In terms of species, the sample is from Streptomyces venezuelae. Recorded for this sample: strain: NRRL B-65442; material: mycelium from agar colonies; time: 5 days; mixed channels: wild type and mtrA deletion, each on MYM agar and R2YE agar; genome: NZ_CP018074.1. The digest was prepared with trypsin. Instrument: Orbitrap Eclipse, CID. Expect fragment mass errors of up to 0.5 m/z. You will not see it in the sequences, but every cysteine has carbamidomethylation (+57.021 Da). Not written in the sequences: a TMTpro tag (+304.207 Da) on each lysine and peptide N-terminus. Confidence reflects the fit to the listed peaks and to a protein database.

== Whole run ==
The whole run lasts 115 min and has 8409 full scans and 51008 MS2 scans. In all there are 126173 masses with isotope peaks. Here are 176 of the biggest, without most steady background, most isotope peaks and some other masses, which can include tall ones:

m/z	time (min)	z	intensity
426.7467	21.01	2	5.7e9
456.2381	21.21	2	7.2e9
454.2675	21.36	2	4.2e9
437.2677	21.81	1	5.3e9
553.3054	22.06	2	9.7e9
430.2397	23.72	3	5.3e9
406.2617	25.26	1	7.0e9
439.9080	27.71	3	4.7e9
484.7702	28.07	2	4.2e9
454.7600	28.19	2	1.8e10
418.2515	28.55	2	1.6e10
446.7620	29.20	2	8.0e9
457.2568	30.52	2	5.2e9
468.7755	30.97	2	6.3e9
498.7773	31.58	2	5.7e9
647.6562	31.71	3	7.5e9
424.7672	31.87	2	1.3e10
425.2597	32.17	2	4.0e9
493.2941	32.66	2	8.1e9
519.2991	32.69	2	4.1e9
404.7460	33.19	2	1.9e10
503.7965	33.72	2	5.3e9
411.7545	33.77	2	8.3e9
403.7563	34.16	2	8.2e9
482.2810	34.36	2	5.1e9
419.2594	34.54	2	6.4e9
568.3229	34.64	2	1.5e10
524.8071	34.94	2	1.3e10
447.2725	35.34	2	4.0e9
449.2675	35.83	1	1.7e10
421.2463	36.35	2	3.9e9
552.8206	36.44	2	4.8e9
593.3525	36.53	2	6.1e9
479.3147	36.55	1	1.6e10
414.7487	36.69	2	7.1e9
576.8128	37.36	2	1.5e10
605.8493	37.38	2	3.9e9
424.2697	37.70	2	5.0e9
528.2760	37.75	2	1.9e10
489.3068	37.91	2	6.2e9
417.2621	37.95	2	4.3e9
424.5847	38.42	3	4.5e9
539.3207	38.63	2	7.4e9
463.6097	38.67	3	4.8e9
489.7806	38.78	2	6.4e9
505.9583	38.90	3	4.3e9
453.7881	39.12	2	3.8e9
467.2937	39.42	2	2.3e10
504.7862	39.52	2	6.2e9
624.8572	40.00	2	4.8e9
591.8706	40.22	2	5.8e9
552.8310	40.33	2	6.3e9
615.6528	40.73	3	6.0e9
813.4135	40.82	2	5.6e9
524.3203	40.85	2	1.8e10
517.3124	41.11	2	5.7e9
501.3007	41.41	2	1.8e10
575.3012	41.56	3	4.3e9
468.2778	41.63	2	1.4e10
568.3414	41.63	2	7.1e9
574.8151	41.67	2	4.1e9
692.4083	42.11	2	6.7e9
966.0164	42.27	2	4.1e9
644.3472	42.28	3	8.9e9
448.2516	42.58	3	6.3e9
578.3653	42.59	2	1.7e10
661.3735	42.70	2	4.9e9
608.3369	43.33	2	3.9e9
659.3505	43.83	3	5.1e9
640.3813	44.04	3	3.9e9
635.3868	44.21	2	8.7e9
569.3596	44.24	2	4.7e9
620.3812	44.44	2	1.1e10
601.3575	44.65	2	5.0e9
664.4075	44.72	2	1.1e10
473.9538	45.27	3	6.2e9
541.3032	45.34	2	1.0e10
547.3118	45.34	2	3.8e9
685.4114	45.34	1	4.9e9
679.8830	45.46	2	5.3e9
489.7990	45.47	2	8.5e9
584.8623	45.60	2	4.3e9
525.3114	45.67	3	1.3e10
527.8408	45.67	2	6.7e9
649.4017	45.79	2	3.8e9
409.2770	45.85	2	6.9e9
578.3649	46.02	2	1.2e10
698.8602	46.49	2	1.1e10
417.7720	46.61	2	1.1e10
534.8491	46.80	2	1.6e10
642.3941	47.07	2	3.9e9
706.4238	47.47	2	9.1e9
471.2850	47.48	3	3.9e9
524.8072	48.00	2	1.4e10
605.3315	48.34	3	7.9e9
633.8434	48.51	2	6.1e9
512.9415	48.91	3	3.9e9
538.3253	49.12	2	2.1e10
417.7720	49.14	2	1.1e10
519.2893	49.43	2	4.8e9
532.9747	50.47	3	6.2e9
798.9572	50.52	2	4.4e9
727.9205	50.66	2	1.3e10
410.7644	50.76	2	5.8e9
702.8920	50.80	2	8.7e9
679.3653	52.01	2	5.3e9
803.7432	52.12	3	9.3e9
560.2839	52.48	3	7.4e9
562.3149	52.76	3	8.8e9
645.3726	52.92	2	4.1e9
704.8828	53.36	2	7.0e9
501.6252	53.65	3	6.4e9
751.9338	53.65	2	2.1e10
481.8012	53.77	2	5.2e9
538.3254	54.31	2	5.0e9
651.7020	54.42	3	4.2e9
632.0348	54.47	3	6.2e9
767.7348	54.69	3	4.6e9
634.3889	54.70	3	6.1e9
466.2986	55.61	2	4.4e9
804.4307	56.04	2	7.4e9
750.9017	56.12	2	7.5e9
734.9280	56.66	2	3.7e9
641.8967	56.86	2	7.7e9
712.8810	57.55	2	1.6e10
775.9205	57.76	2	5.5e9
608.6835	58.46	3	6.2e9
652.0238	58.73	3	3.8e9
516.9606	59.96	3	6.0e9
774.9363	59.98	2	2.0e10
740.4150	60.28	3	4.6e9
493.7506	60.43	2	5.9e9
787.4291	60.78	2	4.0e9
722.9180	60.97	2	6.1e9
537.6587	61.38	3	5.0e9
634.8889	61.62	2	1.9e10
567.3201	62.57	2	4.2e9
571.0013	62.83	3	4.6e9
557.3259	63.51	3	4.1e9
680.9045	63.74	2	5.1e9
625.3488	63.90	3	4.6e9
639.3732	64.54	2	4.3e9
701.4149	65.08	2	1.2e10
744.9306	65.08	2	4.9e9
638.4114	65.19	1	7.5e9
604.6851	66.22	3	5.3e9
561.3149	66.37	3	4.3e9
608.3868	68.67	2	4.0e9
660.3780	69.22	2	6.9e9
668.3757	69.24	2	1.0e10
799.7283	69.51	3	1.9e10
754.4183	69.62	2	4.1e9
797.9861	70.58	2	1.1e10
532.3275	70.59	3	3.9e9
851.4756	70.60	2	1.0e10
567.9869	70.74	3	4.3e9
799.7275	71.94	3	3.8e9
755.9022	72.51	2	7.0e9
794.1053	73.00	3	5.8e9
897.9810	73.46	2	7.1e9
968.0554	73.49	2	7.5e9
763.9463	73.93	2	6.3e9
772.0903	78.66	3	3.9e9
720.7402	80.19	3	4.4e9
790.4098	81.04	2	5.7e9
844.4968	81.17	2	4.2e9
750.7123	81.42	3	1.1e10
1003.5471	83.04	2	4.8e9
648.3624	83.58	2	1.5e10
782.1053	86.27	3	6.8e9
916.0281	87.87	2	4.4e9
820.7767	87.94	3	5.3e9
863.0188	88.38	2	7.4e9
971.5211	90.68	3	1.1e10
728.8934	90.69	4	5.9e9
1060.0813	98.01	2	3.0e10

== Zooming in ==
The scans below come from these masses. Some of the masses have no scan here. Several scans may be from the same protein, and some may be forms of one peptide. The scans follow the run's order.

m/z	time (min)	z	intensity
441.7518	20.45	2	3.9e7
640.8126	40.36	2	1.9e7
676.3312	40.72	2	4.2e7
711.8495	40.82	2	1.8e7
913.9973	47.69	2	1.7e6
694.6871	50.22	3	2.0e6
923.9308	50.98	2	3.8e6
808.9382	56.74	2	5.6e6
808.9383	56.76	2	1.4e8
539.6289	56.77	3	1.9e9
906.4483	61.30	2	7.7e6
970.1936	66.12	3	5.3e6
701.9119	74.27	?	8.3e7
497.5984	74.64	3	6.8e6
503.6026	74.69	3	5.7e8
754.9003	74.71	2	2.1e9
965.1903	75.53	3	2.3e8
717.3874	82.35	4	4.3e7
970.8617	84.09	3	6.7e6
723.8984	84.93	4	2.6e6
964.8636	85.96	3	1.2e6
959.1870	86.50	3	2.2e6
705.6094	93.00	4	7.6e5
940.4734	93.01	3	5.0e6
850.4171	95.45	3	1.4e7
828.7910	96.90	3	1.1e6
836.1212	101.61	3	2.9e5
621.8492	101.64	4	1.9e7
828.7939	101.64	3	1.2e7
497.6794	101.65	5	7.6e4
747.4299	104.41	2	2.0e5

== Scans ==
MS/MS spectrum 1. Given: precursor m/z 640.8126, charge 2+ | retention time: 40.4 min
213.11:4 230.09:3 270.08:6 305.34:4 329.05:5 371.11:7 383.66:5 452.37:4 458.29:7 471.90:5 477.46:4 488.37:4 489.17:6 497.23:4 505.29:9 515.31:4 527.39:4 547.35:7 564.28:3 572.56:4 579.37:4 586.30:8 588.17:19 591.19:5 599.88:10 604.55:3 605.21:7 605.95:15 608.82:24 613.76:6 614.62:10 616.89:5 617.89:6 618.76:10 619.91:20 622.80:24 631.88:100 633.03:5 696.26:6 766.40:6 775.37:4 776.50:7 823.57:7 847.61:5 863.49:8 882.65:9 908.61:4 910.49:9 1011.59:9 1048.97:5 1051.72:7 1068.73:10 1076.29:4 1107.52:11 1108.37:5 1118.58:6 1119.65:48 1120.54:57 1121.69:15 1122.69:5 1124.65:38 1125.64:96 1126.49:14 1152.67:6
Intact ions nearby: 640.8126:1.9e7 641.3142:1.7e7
Proposed peptide: AEGGFGSTGGH, probability 0.99
Protein: Deoxyuridine 5'-triphosphate nucleotidohydrolase (dut, A0A5P2DPI3)
Peak assignments:
631.88 → precursor-H2O++
1125.64 → b10
1126.49 → b10 13C
1107.52 → b10-H2O
1068.73 → b9
910.49 → b7
505.29 → b2
1011.59 → b8
458.29 → y5
371.11 → y4
823.57 → b6
776.50 → y9
270.08 → y3
766.40 → b5
1108.37 → b10-H2O 13C
497.23 → y6-H2O
477.46 → a2
515.31 → y6
213.11 → y2

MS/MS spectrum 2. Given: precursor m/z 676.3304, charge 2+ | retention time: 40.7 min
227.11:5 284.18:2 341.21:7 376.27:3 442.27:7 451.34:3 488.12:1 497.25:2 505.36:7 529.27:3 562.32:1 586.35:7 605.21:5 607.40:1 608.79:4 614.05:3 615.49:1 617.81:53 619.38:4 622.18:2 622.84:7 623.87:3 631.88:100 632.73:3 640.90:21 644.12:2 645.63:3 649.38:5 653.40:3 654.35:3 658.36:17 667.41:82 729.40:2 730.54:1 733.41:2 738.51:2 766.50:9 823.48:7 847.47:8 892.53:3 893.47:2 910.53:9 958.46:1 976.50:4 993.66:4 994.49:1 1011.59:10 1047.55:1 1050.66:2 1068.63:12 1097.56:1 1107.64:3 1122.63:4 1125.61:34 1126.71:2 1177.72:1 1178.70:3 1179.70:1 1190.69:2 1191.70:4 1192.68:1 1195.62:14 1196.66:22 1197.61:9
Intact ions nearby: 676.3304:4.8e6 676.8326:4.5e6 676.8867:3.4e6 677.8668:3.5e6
Relative to scan 1, the neutral mass is about 71.04 Da heavier. The peaks in common include that scan's b2, b5, b6, b7, b8, b9 and b10. Shifted by that mass: that scan's y2 to 284.18 (y3 here), y3 to 341.21 (y4 here), y4 to 442.27 (y5 here), y5 to 529.27 (y6 here), y6 to 586.35 (y7 here).
Proposed peptide: AEGGFGSTGGHA, probability 0.99
Protein: Deoxyuridine 5'-triphosphate nucleotidohydrolase (dut, A0A5P2DPI3)
Peak assignments:
631.88 → b11++
667.41 → precursor-H2O++
1125.61 → b10
1068.63 → b9
1011.59 → b8
910.53 → b7
766.50 → b5
847.47 → y10
442.27 → y5
341.21 → y4
823.48 → b6
586.35 → y7
505.36 → b2
227.11 → y2
993.66 → b8-H2O
619.38 → b4
976.50 → y11
892.53 → b7-H2O
529.27 → y6
376.27 → b1
1107.64 → b10-H2O
733.41 → y8
738.51 → a5
284.18 → y3
1126.71 → b10 13C
994.49 → b8-H2O 13C
958.46 → y11-H2O

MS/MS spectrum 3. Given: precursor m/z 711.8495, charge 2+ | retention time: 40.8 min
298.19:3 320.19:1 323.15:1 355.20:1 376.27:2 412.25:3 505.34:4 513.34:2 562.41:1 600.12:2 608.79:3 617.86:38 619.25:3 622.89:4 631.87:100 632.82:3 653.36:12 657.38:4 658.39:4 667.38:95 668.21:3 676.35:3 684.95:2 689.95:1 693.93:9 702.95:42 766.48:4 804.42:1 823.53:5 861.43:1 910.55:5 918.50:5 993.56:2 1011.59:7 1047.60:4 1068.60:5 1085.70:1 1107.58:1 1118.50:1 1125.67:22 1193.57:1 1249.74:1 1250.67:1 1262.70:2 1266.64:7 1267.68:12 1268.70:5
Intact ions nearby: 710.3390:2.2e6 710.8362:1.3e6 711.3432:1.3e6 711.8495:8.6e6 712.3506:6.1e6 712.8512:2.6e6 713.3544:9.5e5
Relative to scan 2, this peptide measures about 71.04 Da heavier. Recurring here: that scan's b2, b5, b6, b7, b8, b9, b10 and b11++. Shifted by that mass: scan 2's y2 to 298.19 (y3 here), y4 to 412.25 (y5 here), y5 to 513.34 (y6 here), y7 to 657.38 (y8 here), y10 to 918.50 (y11 here).
Proposed peptide: AEGGFGSTGGHAA, probability 0.99
Protein: Deoxyuridine 5'-triphosphate nucleotidohydrolase (dut, A0A5P2DPI3)
Peak assignments:
631.87 → b11++
667.38 → b12++
702.95 → precursor-H2O++
1125.67 → b10
1011.59 → b8
910.55 → b7
918.50 → y11
1068.60 → b9
823.53 → b6
766.48 → b5
505.34 → b2
1047.60 → y12
657.38 → y8
298.19 → y3
412.25 → y5
376.27 → b1
1262.70 → b11
513.34 → y6
993.56 → b8-H2O
562.41 → b3
1107.58 → b10-H2O

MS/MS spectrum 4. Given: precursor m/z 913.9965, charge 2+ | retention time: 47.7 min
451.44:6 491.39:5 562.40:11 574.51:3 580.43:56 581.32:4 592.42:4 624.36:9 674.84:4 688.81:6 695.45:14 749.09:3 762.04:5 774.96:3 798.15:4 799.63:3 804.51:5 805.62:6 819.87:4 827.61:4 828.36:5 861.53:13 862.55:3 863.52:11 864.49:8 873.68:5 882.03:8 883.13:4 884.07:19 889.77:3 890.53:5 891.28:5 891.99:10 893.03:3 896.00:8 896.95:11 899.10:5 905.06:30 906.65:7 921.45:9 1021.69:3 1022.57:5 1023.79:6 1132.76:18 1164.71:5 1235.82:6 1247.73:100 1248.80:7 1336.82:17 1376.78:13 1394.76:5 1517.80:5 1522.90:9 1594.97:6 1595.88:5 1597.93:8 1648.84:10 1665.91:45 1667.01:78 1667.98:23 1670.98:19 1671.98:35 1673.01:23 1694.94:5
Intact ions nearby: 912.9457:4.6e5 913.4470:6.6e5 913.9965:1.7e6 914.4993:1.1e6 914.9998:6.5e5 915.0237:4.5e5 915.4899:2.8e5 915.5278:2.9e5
Proposed peptide: WTASRPEDEK, probability 0.99
Protein: Probable dual-specificity RNA methyltransferase RlmN (rlmN, A0A5P2APP5)
Peak assignments:
1247.73 → b8
580.43 → y2
905.06 → precursor-H2O++
1132.76 → b7
1336.82 → y9
695.45 → y3
1376.78 → b9
562.40 → y2-H2O
624.36 → b8++
921.45 → y5
1248.80 → b8 13C
906.65 → b5
451.44 → y1
1235.82 → y8
491.39 → b1
1164.71 → y7
592.42 → b2
581.32 → y2 13C
574.51 → b2-H2O

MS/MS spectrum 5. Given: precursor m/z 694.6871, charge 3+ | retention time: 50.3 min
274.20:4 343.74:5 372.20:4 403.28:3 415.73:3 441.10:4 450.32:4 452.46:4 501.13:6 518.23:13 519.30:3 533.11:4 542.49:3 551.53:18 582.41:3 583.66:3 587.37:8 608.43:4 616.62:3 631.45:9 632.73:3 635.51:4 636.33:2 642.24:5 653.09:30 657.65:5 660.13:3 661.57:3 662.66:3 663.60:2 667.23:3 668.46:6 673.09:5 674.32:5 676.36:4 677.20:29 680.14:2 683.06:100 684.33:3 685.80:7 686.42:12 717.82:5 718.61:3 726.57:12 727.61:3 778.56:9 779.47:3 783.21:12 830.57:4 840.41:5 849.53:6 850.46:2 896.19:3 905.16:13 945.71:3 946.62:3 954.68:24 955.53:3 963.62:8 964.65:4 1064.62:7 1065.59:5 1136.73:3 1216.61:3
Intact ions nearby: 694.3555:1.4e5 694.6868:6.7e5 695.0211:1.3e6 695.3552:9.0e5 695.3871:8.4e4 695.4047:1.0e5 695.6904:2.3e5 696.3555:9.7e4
Proposed peptide: GGPAVGSSTTNAM[Oxidation]IDEVR, probability 0.99
Protein: TetR family transcriptional regulator (DEJ46_28730, A0A5P2B2N3)
Peak assignments:
653.09 → b12++
954.68 → b17++
551.53 → b10-H2O++
905.16 → b16++
518.23 → y4
726.57 → b13++
783.21 → b14++
686.42 → b5
778.56 → y6
631.45 → y5
587.37 → b4
963.62 → y8
1064.62 → y9
668.46 → b5-H2O
849.53 → y7
1065.59 → y9 13C
274.20 → y2
830.57 → b7
533.11 → y9++
964.65 → y8 13C
519.30 → y4 13C
779.47 → y6 13C
403.28 → y3
850.46 → y7 13C

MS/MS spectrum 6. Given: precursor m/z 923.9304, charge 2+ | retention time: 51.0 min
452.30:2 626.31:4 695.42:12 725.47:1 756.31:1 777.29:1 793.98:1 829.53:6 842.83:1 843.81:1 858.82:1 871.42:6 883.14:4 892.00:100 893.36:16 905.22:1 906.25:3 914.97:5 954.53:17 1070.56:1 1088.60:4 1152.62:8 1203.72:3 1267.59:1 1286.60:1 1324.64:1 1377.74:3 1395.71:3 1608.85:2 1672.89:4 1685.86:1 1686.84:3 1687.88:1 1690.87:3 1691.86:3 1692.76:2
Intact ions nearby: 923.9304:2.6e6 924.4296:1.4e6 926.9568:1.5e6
Proposed peptide: FAGDSGDGM[Oxidation]QLTGDR, probability 0.99
Protein: 2-oxoglutarate ferredoxin oxidoreductase subunit alpha (DEJ49_21715, A0A5P2CMD0)
Peak assignments:
954.53 → b7
893.36 → y8
695.42 → b4
1152.62 → y11
914.97 → precursor-H2O++
1672.89 → b14
1395.71 → y14
1377.74 → y14-H2O
452.30 → b1
1286.60 → b10

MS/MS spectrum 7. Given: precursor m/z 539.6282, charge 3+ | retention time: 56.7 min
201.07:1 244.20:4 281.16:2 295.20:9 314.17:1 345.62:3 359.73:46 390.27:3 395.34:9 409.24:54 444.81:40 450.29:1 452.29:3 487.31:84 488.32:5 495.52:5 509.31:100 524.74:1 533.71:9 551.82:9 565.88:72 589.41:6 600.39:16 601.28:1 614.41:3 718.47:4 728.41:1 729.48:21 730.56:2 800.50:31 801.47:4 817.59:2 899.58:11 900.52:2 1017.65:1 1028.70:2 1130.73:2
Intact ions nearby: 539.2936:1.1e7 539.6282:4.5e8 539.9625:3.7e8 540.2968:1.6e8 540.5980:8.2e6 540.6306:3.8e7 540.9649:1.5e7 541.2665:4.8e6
Proposed peptide: FHEVAELPGSAR, probability 0.99
Protein: Deoxyuridine 5'-triphosphate nucleotidohydrolase (dut, A0A5P2DPI3)
Peak assignments:
509.31 → b6++
487.31 → y5
565.88 → b7++
409.24 → b4++
359.73 → b3++
444.81 → b5++
800.50 → y8
729.48 → y7
600.39 → y6
899.58 → y9
533.71 → precursor-H2O+++
295.20 → b2++
589.41 → b2
488.32 → y5 13C
718.47 → b3
801.47 → y8 13C
244.20 → y5++
390.27 → y4
452.29 → b1
614.41 → b8++
817.59 → b4
1130.73 → b7
730.56 → y7 13C
1028.70 → y10
900.52 → y9 13C
601.28 → y6 13C
1017.65 → b6

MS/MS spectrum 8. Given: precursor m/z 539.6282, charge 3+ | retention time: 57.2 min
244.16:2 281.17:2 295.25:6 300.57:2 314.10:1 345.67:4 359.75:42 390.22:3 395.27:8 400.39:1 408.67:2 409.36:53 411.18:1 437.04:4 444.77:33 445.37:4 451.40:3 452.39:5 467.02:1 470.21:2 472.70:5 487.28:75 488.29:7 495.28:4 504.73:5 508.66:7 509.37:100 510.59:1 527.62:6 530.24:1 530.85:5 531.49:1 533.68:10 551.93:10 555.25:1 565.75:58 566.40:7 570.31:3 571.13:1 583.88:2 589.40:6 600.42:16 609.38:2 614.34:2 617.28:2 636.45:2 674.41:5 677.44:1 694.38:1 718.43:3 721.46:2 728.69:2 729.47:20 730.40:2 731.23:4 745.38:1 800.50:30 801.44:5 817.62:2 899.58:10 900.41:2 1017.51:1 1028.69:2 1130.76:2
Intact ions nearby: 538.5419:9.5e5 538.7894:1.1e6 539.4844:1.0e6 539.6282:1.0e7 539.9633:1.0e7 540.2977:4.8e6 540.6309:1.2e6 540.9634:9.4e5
Same precursor as scan 7. Recurring here: that scan's b7++, y4, y5, y5++, y6, y7, y8 and y9.
Proposed peptide: FHEVAELPGSAR, probability 0.99
Protein: Deoxyuridine 5'-triphosphate nucleotidohydrolase (dut, A0A5P2DPI3)
Peak assignments:
509.37 → b6++
487.28 → y5
565.75 → b7++
409.36 → b4++
359.75 → b3++
444.77 → b5++
800.50 → y8
729.47 → y7
600.42 → y6
899.58 → y9
533.68 → precursor-H2O+++
488.29 → y5 13C
589.40 → b2
295.25 → b2++
801.44 → y8 13C
452.39 → b1
718.43 → b3
390.22 → y4
244.16 → y5++
817.62 → b4
730.40 → y7 13C
900.41 → y9 13C

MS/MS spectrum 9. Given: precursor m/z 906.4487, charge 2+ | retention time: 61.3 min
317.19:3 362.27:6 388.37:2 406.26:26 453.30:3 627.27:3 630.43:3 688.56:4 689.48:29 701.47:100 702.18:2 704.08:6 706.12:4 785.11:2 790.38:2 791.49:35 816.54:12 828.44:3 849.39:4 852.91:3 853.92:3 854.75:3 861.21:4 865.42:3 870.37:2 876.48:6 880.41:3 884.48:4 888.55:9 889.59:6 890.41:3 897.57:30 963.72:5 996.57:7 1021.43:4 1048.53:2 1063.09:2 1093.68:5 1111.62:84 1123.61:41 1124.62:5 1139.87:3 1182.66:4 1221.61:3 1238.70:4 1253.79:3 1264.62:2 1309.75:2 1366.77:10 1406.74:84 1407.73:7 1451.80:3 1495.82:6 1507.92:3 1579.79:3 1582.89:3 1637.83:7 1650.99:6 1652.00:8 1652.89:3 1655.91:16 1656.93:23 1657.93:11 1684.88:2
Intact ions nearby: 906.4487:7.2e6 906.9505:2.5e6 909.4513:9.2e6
Proposed peptide: TPADCFDAALEAAR, probability 0.50 or TPADCFDAAIEAAR, probability 0.50
Leucine and isoleucine cannot be told apart here.
Protein: 2-oxoglutarate ferredoxin oxidoreductase subunit alpha (DEJ49_21715, A0A5P2CMD0)
Peak assignments, taking the likeliest candidate:
701.47 → y7
1111.62 → b7
1406.74 → y13
1123.61 → y10
897.57 → precursor-H2O++
689.48 → b4
406.26 → b1
816.54 → y8
1366.77 → b10
1637.83 → b13
996.57 → b6
1407.73 → y13 13C
1495.82 → b11
704.08 → y13++
1124.62 → y10 13C
963.72 → y9
1093.68 → b7-H2O
1182.66 → b8
849.39 → b5
1238.70 → y11
1221.61 → y11-NH3
630.43 → y6
317.19 → y3
1253.79 → b9
1309.75 → y12

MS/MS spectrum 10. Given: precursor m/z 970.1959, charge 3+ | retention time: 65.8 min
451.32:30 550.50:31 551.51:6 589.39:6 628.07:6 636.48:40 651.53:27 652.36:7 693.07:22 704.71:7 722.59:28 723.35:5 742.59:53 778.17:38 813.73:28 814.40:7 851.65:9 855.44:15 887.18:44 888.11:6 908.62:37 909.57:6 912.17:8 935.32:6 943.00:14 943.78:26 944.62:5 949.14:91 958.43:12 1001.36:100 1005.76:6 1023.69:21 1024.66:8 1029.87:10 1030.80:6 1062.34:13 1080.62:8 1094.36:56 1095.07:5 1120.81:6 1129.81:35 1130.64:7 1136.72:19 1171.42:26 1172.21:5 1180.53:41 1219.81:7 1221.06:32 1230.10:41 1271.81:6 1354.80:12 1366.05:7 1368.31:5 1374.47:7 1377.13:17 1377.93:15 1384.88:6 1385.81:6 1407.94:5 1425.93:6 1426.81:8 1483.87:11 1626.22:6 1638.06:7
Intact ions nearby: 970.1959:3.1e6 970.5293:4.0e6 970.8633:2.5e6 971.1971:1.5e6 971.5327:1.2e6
Proposed peptide: RQPVAENGDIVAAM[Oxidation]LDGEATVK, probability 0.99
Protein: LexA repressor (lexA, A0A5P2DPP5)
Peak assignments:
1001.36 → b16++
1094.36 → b18++
742.59 → b11++
887.18 → b14++
1230.10 → b21++
1180.53 → b20++
636.48 → b9++
778.17 → b12++
908.62 → y6
1129.81 → b19++
550.50 → y2
451.32 → y1
813.73 → b13++
722.59 → y4
651.53 → y3
943.78 → b15++
1171.42 → b20-H2O++
693.07 → b10++
1023.69 → y7
1136.72 → y8
1354.80 → y10
1483.87 → b11
1029.87 → b17++
851.65 → y5
1024.66 → y7 13C
1638.06 → y13
652.36 → y3 13C
909.57 → y6 13C
1425.93 → y11
1385.81 → b10 13C
589.39 → b2
551.51 → y2 13C
1271.81 → b9
1120.81 → b19-H2O++
1384.88 → b10

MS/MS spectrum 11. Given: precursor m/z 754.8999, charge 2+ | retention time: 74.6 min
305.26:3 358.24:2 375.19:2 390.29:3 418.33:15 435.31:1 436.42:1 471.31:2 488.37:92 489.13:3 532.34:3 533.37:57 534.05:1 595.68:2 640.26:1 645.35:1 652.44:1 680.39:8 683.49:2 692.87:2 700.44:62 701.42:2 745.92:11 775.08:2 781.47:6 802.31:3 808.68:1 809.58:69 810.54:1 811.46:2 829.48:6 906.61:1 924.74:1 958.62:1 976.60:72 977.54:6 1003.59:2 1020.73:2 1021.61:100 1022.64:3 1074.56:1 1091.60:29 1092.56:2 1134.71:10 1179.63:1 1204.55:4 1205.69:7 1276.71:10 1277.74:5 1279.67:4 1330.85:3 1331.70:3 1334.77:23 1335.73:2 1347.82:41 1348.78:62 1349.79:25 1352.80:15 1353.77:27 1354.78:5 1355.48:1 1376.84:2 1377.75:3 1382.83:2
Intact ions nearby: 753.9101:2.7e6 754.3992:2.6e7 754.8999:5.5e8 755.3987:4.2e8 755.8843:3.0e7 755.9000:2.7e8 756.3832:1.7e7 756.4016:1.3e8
Proposed peptide: LDFEPDLAER, probability 0.99
Protein: Lactose phosphotransferase system repressor (DEJ49_15080, A0A5P2CKD6)
Peak assignments:
1021.61 → b6
488.37 → y4
976.60 → y8
809.58 → b4
700.44 → y6
533.37 → b2
1091.60 → y9
1334.77 → b9
418.33 → b1
745.92 → precursor-H2O++
1134.71 → b7
680.39 → b3
1205.69 → b8
977.54 → y8 13C
781.47 → a4
829.48 → y7
1022.64 → b6 13C
390.29 → a1
1335.73 → b9 13C
683.49 → y6-NH3
358.24 → y3-NH3
701.42 → y6 13C
1092.56 → y9 13C
810.54 → b4 13C
906.61 → b5

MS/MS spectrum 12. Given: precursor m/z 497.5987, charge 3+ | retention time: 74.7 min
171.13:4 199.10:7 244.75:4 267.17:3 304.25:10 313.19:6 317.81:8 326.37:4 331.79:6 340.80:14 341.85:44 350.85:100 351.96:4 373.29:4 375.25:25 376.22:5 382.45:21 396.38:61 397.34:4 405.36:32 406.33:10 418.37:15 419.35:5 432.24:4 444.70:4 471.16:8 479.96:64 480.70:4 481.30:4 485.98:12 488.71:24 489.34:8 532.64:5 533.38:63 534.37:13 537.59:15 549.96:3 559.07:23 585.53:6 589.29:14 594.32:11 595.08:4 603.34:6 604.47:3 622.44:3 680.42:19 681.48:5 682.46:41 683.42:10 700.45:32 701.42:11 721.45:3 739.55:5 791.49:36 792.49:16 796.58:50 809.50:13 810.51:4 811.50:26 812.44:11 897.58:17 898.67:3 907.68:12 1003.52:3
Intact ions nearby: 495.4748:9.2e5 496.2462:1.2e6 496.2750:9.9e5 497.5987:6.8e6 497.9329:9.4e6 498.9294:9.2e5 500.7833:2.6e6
Compared with scan 11, this peptide measures about 18.01 Da lighter. The peaks in common include scan 11's b1, b2, b3 and y6. Shifted by that mass: scan 11's b4 to 791.49, b6 to 1003.52, y7 to 811.50.
Proposed peptide: LDFE[Dehydrated]PDLAER, probability 0.90
Protein: Lactose phosphotransferase system repressor (DEJ49_15080, A0A5P2CKD6)
Peak assignments:
350.85 → y6++
479.96 → y8++
533.38 → b2
396.38 → b4++
341.85 → y6-H2O++
791.49 → b4
700.45 → y6
811.50 → y7
375.25 → y3
559.07 → b7++
680.42 → b3
792.49 → b4 13C
418.37 → b1
537.59 → y9++
340.80 → b3++
534.37 → b2 13C
812.44 → y7 13C
701.42 → y6 13C
594.32 → b8++
304.25 → y2
603.34 → y5
681.48 → b3 13C
419.35 → b1 13C
376.22 → y3 13C
244.75 → y4++
1003.52 → b6
549.96 → b7-H2O++
604.47 → y5 13C

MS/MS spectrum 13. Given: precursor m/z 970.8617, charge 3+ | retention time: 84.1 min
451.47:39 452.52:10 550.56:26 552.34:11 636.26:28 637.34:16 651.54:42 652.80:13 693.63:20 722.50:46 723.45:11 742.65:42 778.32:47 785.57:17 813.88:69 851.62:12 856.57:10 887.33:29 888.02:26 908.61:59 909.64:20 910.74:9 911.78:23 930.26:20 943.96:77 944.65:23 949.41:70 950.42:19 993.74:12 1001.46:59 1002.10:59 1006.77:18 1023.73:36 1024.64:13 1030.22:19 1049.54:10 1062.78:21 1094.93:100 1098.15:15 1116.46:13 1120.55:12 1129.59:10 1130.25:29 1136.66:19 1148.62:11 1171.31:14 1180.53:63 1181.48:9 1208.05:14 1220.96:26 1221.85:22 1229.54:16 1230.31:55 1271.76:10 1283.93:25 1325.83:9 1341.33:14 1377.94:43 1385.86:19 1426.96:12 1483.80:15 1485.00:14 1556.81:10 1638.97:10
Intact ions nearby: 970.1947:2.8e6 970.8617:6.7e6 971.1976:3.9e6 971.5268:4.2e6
Proposed peptide: RQPVAEN[Deamidated]GDIVAAM[Oxidation]LDGEATVK picked at isotope +1, probability 0.90
Protein: LexA repressor (lexA, A0A5P2DPP5)
Peak assignments:
1094.93 → b18++
943.96 → b15++
813.88 → b13++
1180.53 → b20++
1001.46 → b16++
908.61 → y6
1230.31 → b21++
778.32 → b12++
722.50 → y4
651.54 → y3
451.47 → y1
1023.73 → y7
1130.25 → b19++
550.56 → y2
1283.93 → y9
693.63 → b10++
909.64 → y6 13C
1136.66 → y8
1385.86 → b10
1030.22 → b17++
785.57 → b4
1024.64 → y7 13C
851.62 → y5
723.45 → y4 13C
856.57 → b5
452.52 → y1 13C

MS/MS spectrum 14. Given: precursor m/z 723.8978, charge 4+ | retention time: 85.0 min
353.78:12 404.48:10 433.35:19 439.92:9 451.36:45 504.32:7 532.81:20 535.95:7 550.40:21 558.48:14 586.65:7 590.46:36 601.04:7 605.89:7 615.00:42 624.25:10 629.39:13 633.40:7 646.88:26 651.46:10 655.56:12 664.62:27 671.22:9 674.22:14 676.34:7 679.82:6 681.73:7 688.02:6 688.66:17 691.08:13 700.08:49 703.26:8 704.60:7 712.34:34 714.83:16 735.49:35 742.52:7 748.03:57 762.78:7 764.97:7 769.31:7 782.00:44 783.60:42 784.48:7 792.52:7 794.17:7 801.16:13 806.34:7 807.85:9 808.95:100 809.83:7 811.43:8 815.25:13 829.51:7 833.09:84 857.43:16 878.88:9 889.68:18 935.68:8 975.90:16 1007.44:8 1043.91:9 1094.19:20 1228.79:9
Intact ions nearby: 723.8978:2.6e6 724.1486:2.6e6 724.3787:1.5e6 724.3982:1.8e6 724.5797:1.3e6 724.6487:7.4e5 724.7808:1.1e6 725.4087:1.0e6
Proposed peptide: QPVAENGDIVAAMLDGEATVKR, probability 0.99
Protein: LexA repressor (lexA, A0A5P2DPP5)
Peak assignments:
833.09 → y13++
748.03 → y11++
700.08 → b11++
615.00 → b9++
783.60 → y12++
590.46 → y8++ or y2-NH3
735.49 → b12++
712.34 → y10++
646.88 → y9++
1094.19 → b19++
532.81 → y7++
433.35 → b1
889.68 → y14++
857.43 → b14++
975.90 → y16++
558.48 → b8++
691.08 → b11-H2O++
801.16 → b13++
629.39 → b3
353.78 → y3++
404.48 → y4++
1043.91 → b18++
1228.79 → b9
439.92 → y5++
1007.44 → y6
811.43 → b5-H2O
504.32 → y6++
829.51 → b5

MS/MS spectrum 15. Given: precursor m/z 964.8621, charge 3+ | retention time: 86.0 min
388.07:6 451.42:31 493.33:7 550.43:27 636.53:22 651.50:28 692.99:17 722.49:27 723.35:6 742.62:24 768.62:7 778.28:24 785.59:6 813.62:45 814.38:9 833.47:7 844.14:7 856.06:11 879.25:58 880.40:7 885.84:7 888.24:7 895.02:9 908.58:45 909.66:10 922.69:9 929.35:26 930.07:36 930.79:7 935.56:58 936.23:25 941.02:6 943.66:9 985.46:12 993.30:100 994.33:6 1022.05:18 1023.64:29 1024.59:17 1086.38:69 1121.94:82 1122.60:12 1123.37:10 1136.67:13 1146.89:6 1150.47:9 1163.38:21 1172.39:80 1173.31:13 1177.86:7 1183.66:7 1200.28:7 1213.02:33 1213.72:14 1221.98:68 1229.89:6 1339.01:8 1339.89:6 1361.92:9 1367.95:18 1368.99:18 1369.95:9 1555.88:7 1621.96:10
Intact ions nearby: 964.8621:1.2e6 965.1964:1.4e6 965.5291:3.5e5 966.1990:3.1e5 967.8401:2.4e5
Compared with scan 10, the neutral mass is about 16.00 Da lighter. Shared peaks include scan 10's b13++, y1, y2, y3, y4, y6, y7 and y8. Shifted by that mass, divided by the ion's charge: that scan's b14++ to 879.25, b15++ to 935.56, b16++ to 993.30, b18++ to 1086.38, b19++ to 1121.94.
Proposed peptide: RQPVAENGDIVAAMLDGEATVK, probability 0.99
Protein: LexA repressor (lexA, A0A5P2DPP5)
Peak assignments:
993.30 → b16++
1121.94 → b19++
1172.39 → b20++
1086.38 → b18++
1221.98 → b21++
935.56 → b15++
879.25 → b14++
813.62 → b13++
908.58 → y6
451.42 → y1
1023.64 → y7
651.50 → y3
722.49 → y4
550.43 → y2
778.28 → b12++
742.62 → b11++
636.53 → b9++
1163.38 → b20-H2O++
692.99 → b10++
1024.59 → y7 13C
1136.67 → y8
1621.96 → y13
909.66 → y6 13C
493.33 → b6++
833.47 → y5-H2O
768.62 → b4-NH3
723.35 → y4 13C
785.59 → b4

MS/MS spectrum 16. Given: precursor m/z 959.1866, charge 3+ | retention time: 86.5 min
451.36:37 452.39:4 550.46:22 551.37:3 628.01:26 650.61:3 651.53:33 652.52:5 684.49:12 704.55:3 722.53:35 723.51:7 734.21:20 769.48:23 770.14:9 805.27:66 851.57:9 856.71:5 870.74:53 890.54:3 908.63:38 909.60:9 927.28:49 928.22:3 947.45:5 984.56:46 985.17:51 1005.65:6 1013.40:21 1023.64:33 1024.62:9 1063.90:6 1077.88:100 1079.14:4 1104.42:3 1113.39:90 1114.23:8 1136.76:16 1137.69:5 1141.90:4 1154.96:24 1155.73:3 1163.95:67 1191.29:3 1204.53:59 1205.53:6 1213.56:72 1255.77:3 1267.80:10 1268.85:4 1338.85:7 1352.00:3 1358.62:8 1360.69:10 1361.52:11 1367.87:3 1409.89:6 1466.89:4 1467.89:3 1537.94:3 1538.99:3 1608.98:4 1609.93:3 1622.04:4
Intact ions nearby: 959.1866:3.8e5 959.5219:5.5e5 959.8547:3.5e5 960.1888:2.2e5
Compared with scan 15, this peptide measures about 17.03 Da lighter. Recurring here: that scan's y1, y2, y3, y4, y6, y7, y8 and y13. Shifted by that mass, divided by the ion's charge: that scan's b9++ to 628.01, b10++ to 684.49, b11++ to 734.21, b12++ to 769.48, b13++ to 805.27.
Proposed peptide: RQPVAEN[Ammonia-loss]GDIVAAMLDGEATVK, probability 0.55 or RQ[Ammonia-loss]PVAENGDIVAAMLDGEATVK, probability 0.10
Too few site-determining ions to place the modification firmly.
Protein: LexA repressor (lexA, A0A5P2DPP5), if the peptide is right
Peak assignments, taking the likeliest candidate:
1077.88 → b18++
1113.39 → b19++
1213.56 → b21++
1163.95 → b20++
805.27 → b13++
870.74 → b14++
927.28 → b15++
984.56 → b16++
908.63 → y6
451.36 → y1
722.53 → y4
651.53 → y3
1023.64 → y7
628.01 → b9++
1154.96 → b20-H2O++ or b20-NH3++
769.48 → b12++
550.46 → y2
1013.40 → b17++
734.21 → b11++
1136.76 → y8
684.49 → b10++
1267.80 → y9
851.57 → y5
1024.62 → y7 13C
909.60 → y6 13C
723.51 → y4 13C
1338.85 → y10
1005.65 → y7-H2O
1409.89 → y11
1137.69 → y8 13C
652.52 → y3 13C
856.71 → b5
1268.85 → y9 13C
1608.98 → b13
1466.89 → b11
1622.04 → y13
452.39 → y1 13C
1538.99 → b12 13C
1609.93 → b13 13C
1537.94 → b12
704.55 → y4-H2O
890.54 → y6-H2O
551.37 → y2 13C
1467.89 → b11 13C
1367.87 → b10

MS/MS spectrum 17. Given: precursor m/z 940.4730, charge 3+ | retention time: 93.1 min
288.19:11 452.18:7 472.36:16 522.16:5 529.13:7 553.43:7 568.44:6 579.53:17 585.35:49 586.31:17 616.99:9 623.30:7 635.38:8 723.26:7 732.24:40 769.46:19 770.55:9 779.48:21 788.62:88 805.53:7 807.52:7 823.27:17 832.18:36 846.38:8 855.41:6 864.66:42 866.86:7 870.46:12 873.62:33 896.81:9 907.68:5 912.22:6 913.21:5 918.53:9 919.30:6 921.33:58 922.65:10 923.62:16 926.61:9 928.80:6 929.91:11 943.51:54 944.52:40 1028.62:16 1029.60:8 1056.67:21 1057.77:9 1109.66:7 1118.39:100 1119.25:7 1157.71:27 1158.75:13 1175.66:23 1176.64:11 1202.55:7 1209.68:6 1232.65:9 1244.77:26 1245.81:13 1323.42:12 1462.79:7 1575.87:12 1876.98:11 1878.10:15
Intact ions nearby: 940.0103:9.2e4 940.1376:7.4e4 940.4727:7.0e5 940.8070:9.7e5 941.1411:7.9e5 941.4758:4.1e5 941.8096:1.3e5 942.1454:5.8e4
Proposed peptide: FTSETASFGN[Deamidated]DLSTLPNFPAEIR, probability 0.95
Protein: 2-oxoglutarate ferredoxin oxidoreductase subunit alpha (DEJ49_21715, A0A5P2CMD0)
Peak assignments:
1118.39 → b18++
788.62 → b12++
943.51 → y8
585.35 → y5
732.24 → b11++
944.52 → y8 13C
832.18 → b13++
873.62 → b14-H2O++
1157.71 → y10
1244.77 → y11
1175.66 → b8
779.48 → b12-H2O++
1056.67 → y9
769.46 → b4
586.31 → y5 13C
579.53 → y10++
823.27 → y15++ or b13-H2O++
472.36 → y8++
1028.62 → b7
923.62 → b6-H2O
1878.10 → b15 13C
1245.81 → y11 13C
1158.75 → y10 13C
1323.42 → b22++
870.46 → b5
1575.87 → b12
1176.64 → b8 13C
288.19 → y2
1876.98 → b15
770.55 → b4 13C
926.61 → y8-NH3
1057.77 → y9 13C
616.99 → b9++
1232.65 → b9
896.81 → y16++
846.38 → y7
1029.60 → b7 13C
553.43 → b2
529.13 → y9++
1462.79 → b11
568.44 → y5-NH3

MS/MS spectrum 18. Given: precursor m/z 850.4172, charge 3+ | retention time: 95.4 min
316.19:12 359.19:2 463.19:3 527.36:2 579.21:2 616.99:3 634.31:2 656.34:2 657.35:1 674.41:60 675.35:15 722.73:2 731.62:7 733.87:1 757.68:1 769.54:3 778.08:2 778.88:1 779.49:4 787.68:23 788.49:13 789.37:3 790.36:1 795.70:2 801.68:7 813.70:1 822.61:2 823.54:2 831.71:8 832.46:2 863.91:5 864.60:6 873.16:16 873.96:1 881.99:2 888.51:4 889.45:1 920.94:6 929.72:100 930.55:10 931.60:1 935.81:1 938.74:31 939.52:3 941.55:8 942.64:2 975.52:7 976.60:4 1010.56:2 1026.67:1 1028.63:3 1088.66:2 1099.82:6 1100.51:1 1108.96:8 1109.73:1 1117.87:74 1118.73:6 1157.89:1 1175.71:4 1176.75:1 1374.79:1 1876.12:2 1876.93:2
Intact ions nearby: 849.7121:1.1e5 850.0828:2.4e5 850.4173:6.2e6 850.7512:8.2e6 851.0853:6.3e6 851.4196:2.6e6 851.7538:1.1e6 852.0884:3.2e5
Against scan 17, the neutral mass is about 270.17 Da lighter. Shared peaks include scan 17's b4, b7, b8 and b9++.
Proposed peptide: FTSETASFGNDLSTLPNFPAE, probability 0.99
Protein: 2-oxoglutarate ferredoxin oxidoreductase subunit alpha (DEJ49_21715, A0A5P2CMD0)
Peak assignments:
929.72 → b15-H2O++
1117.87 → b18++
674.41 → y6
938.74 → b15++
787.68 → b12++ or y7
873.16 → b14-H2O++
675.35 → y6 13C
316.19 → y3
941.55 → b6
975.52 → y9
731.62 → b11++
888.51 → y8
1175.71 → b8
976.60 → y9 13C
1028.63 → b7
463.19 → y4
769.54 → b4
616.99 → b9++
1088.66 → y10
942.64 → b6 13C
656.34 → y6-H2O
889.45 → y8 13C
1374.79 → y13
1176.75 → b8 13C

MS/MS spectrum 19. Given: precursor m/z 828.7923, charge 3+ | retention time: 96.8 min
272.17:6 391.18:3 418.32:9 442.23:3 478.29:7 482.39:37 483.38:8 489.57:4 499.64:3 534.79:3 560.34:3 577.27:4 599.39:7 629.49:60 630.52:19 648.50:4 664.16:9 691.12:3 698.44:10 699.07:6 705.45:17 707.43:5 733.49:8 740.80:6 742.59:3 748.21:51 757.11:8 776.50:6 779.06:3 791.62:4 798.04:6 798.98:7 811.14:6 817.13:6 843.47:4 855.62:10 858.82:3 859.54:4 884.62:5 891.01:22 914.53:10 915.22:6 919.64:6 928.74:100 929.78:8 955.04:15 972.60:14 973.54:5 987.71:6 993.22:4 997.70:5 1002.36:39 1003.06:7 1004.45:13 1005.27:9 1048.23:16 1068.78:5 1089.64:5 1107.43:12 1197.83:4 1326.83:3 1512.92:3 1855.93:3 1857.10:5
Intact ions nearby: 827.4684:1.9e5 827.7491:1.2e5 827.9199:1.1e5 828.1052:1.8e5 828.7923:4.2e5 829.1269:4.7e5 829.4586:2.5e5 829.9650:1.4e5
Proposed peptide: IAAGGPILAEESVEDVFPLPR, probability 0.99
Protein: LexA repressor (lexA, A0A5P2DPP5)
Peak assignments:
928.74 → b16++
629.49 → y5
748.21 → b13-H2O++
1002.36 → b17++
482.39 → y4
630.52 → y5 13C
972.60 → y8
1107.43 → b19++
698.44 → b12-H2O++
418.32 → b1
664.16 → b11++
757.11 → b13++
483.38 → y4 13C
272.17 → y2
919.64 → b16-H2O++
1068.78 → b9
973.54 → y8 13C
707.43 → b12++
997.70 → b8
884.62 → b7
489.57 → b2
843.47 → y7
993.22 → b17-H2O++
1197.83 → b10
1326.83 → b11
1512.92 → b13
560.34 → b3
1855.93 → b16

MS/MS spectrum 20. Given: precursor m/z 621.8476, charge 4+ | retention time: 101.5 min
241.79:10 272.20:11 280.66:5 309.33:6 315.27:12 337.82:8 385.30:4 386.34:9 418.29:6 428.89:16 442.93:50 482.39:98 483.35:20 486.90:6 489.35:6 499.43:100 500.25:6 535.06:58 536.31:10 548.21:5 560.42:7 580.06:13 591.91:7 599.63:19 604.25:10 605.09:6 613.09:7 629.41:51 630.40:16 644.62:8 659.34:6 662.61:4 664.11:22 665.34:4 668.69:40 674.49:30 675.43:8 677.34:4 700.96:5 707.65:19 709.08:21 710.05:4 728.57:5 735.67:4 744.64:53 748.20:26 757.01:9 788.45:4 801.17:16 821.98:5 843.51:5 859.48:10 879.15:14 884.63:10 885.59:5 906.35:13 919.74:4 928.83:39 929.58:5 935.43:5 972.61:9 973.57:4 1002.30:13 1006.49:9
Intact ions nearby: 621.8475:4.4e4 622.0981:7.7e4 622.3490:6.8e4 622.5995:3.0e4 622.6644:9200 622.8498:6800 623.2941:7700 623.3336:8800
Same neutral mass as scan 19, in a different charge state, but 5 min later. Shared peaks include scan 19's b13++, b16++, b17++, y2, y4, y5, y7 and y8.
Proposed peptide: IAAGGPILAEESVEDVFPLPR, probability 0.99
Protein: LexA repressor (lexA, A0A5P2DPP5)
Peak assignments:
499.43 → b8++
482.39 → y4
535.06 → b9++
744.64 → y13++
629.41 → y5
442.93 → b7++
928.83 → b16++
674.49 → b5
748.20 → b13-H2O++
664.11 → b11++
709.08 → y12++
483.35 → y4 13C
599.63 → b10++
707.65 → b12++
801.17 → y14++
630.40 → y5 13C
879.15 → b15++
906.35 → y16++
1002.30 → b17++
580.06 → y10++
315.27 → y5++
272.20 → y2
536.31 → y9++
241.79 → y4++
884.63 → b7
386.34 → b6++
972.61 → y8
757.01 → b13++
675.43 → b5 13C
644.62 → y11++
560.42 → b3
418.29 → b1
486.90 → y8++
489.35 → b2
728.57 → y6
843.51 → y7
885.59 → b7 13C
973.57 → y8 13C
385.30 → y3

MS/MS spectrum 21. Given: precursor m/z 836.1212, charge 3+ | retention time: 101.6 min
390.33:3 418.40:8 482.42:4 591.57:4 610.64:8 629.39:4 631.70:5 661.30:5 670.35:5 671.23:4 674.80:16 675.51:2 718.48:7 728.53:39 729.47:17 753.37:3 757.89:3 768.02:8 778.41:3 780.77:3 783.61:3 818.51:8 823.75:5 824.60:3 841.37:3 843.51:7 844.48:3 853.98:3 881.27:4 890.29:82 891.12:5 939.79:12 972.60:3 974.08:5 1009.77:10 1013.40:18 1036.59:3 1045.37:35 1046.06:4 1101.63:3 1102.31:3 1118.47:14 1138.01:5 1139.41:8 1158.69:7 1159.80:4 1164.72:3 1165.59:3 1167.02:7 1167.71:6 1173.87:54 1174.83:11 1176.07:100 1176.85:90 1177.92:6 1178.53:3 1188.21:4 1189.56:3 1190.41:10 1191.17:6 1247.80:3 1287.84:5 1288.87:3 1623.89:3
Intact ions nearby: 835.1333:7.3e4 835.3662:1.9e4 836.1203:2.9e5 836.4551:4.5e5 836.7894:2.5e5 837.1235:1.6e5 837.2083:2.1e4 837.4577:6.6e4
Relative to scan 20, the neutral mass is about 21.98 Da heavier. Shared peaks include scan 20's b1, y4, y5, y6, y7 and y8. Shifted by that mass, divided by the ion's charge: scan 20's b10++ to 610.64, b11++ to 674.80, b12++ to 718.48, b13++ to 768.02, b15++ to 890.29.
Proposed peptide: IAAGGPILAEESVEDVFPLPR plus a sodium ion in place of a proton (+21.982 Da), site not determined, probability 0.90
Protein: LexA repressor (lexA, A0A5P2DPP5)
Peak assignments:
890.29 → b15++
728.53 → y6
1045.37 → y20++
1013.40 → b17++
729.47 → y6 13C
674.80 → b11++
1118.47 → b19++
939.79 → b16++
1009.77 → y19++
418.40 → b1
610.64 → b10++
768.02 → b13++
718.48 → b12++
843.51 → y7
1158.69 → y10
974.08 → y18++
1287.84 → y11
629.39 → y5
1159.80 → y10 13C
482.42 → y4
844.48 → y7 13C
972.60 → y8
390.33 → a1
1288.87 → y11 13C

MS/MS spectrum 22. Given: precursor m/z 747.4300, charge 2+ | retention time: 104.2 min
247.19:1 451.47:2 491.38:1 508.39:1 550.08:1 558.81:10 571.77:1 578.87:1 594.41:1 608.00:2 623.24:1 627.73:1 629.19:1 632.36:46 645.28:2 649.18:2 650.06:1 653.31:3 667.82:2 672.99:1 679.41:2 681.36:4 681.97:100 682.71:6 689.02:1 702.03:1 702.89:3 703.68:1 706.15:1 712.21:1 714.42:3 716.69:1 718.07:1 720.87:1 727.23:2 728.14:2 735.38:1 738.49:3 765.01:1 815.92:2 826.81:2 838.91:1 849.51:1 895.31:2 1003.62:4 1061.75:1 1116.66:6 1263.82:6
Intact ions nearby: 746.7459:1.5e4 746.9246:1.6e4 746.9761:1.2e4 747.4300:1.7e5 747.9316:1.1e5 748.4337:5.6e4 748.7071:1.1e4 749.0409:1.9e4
Proposed peptide: QLVGDGELFVL, probability 0.90
Protein: LexA repressor (lexA, A0A5P2DPP5)
Peak assignments:
558.81 → b8++
1263.82 → b9
1116.66 → b8
1003.62 → b7
738.49 → precursor-H2O++
645.28 → b3

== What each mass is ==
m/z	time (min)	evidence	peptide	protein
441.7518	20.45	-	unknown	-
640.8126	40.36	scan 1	AEGGFGSTGGH	dut
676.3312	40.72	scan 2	AEGGFGSTGGHA	dut
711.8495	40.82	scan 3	AEGGFGSTGGHAA	dut
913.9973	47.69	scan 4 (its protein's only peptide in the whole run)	WTASRPEDEK	rlmN (rests on one peptide)
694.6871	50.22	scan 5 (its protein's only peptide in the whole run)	GGPAVGSSTTNAM[Oxidation]IDEVR	TetR family transcriptional regulator (A0A5P2B2N3) (rests on one peptide)
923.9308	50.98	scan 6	FAGDSGDGM[Oxidation]QLTGDR	2-oxoglutarate ferredoxin oxidoreductase subunit alpha (A0A5P2CMD0)
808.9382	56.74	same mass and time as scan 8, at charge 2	FHEVAELPGSAR	dut
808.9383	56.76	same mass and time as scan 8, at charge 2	FHEVAELPGSAR	dut
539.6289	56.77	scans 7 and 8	FHEVAELPGSAR	dut
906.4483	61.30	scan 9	TPADCFDAALEAAR (I or L uncertain)	2-oxoglutarate ferredoxin oxidoreductase subunit alpha (A0A5P2CMD0)
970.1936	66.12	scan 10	RQPVAENGDIVAAM[Oxidation]LDGEATVK	lexA
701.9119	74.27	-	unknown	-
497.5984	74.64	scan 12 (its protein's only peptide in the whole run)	LDFE[Dehydrated]PDLAER	Lactose phosphotransferase system repressor (A0A5P2CKD6) (rests on one peptide)
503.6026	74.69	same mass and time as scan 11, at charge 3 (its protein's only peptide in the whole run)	LDFEPDLAER	Lactose phosphotransferase system repressor (A0A5P2CKD6) (rests on one peptide)
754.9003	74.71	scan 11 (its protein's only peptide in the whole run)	LDFEPDLAER	Lactose phosphotransferase system repressor (A0A5P2CKD6) (rests on one peptide)
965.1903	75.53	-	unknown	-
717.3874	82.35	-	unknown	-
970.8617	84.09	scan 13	RQPVAEN[Deamidated]GDIVAAM[Oxidation]LDGEATVK picked at isotope +1	lexA
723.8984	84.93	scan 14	QPVAENGDIVAAMLDGEATVKR	lexA
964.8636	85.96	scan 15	RQPVAENGDIVAAMLDGEATVK	lexA
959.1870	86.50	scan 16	RQPVAEN[Ammonia-loss]GDIVAAMLDGEATVK (uncertain)	lexA, if the peptide is right
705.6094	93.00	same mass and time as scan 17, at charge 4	FTSETASFGN[Deamidated]DLSTLPNFPAEIR	2-oxoglutarate ferredoxin oxidoreductase subunit alpha (A0A5P2CMD0)
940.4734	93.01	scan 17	FTSETASFGN[Deamidated]DLSTLPNFPAEIR	2-oxoglutarate ferredoxin oxidoreductase subunit alpha (A0A5P2CMD0)
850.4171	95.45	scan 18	FTSETASFGNDLSTLPNFPAE	2-oxoglutarate ferredoxin oxidoreductase subunit alpha (A0A5P2CMD0)
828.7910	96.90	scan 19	IAAGGPILAEESVEDVFPLPR	lexA
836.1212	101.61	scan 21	IAAGGPILAEESVEDVFPLPR + a sodium ion in place of a proton (+21.982 Da) (site open)	lexA
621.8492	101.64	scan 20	IAAGGPILAEESVEDVFPLPR	lexA
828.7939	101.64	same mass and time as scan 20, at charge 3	IAAGGPILAEESVEDVFPLPR	lexA
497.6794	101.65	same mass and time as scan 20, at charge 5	IAAGGPILAEESVEDVFPLPR	lexA
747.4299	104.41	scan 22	QLVGDGELFVL	lexA

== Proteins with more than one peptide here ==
- Scans 1, 2, 3, 7 and 8: 4 peptides of Deoxyuridine 5'-triphosphate nucleotidohydrolase (dut, A0A5P2DPI3). These scans cover residues 133-157 of its 181 residues.
- Scans 6, 9, 17 and 18: 4 peptides of 2-oxoglutarate ferredoxin oxidoreductase subunit alpha (DEJ49_21715, A0A5P2CMD0). These scans cover residues 39-76 and 402-415 of its 643 residues.
- Scans 10, 13, 14, 15, 19, 20, 21 and 22: 4 peptides of LexA repressor (lexA, A0A5P2DPP5). These scans cover residues 151-182 and 204-226 of its 264 residues. Scan 16 may belong here too.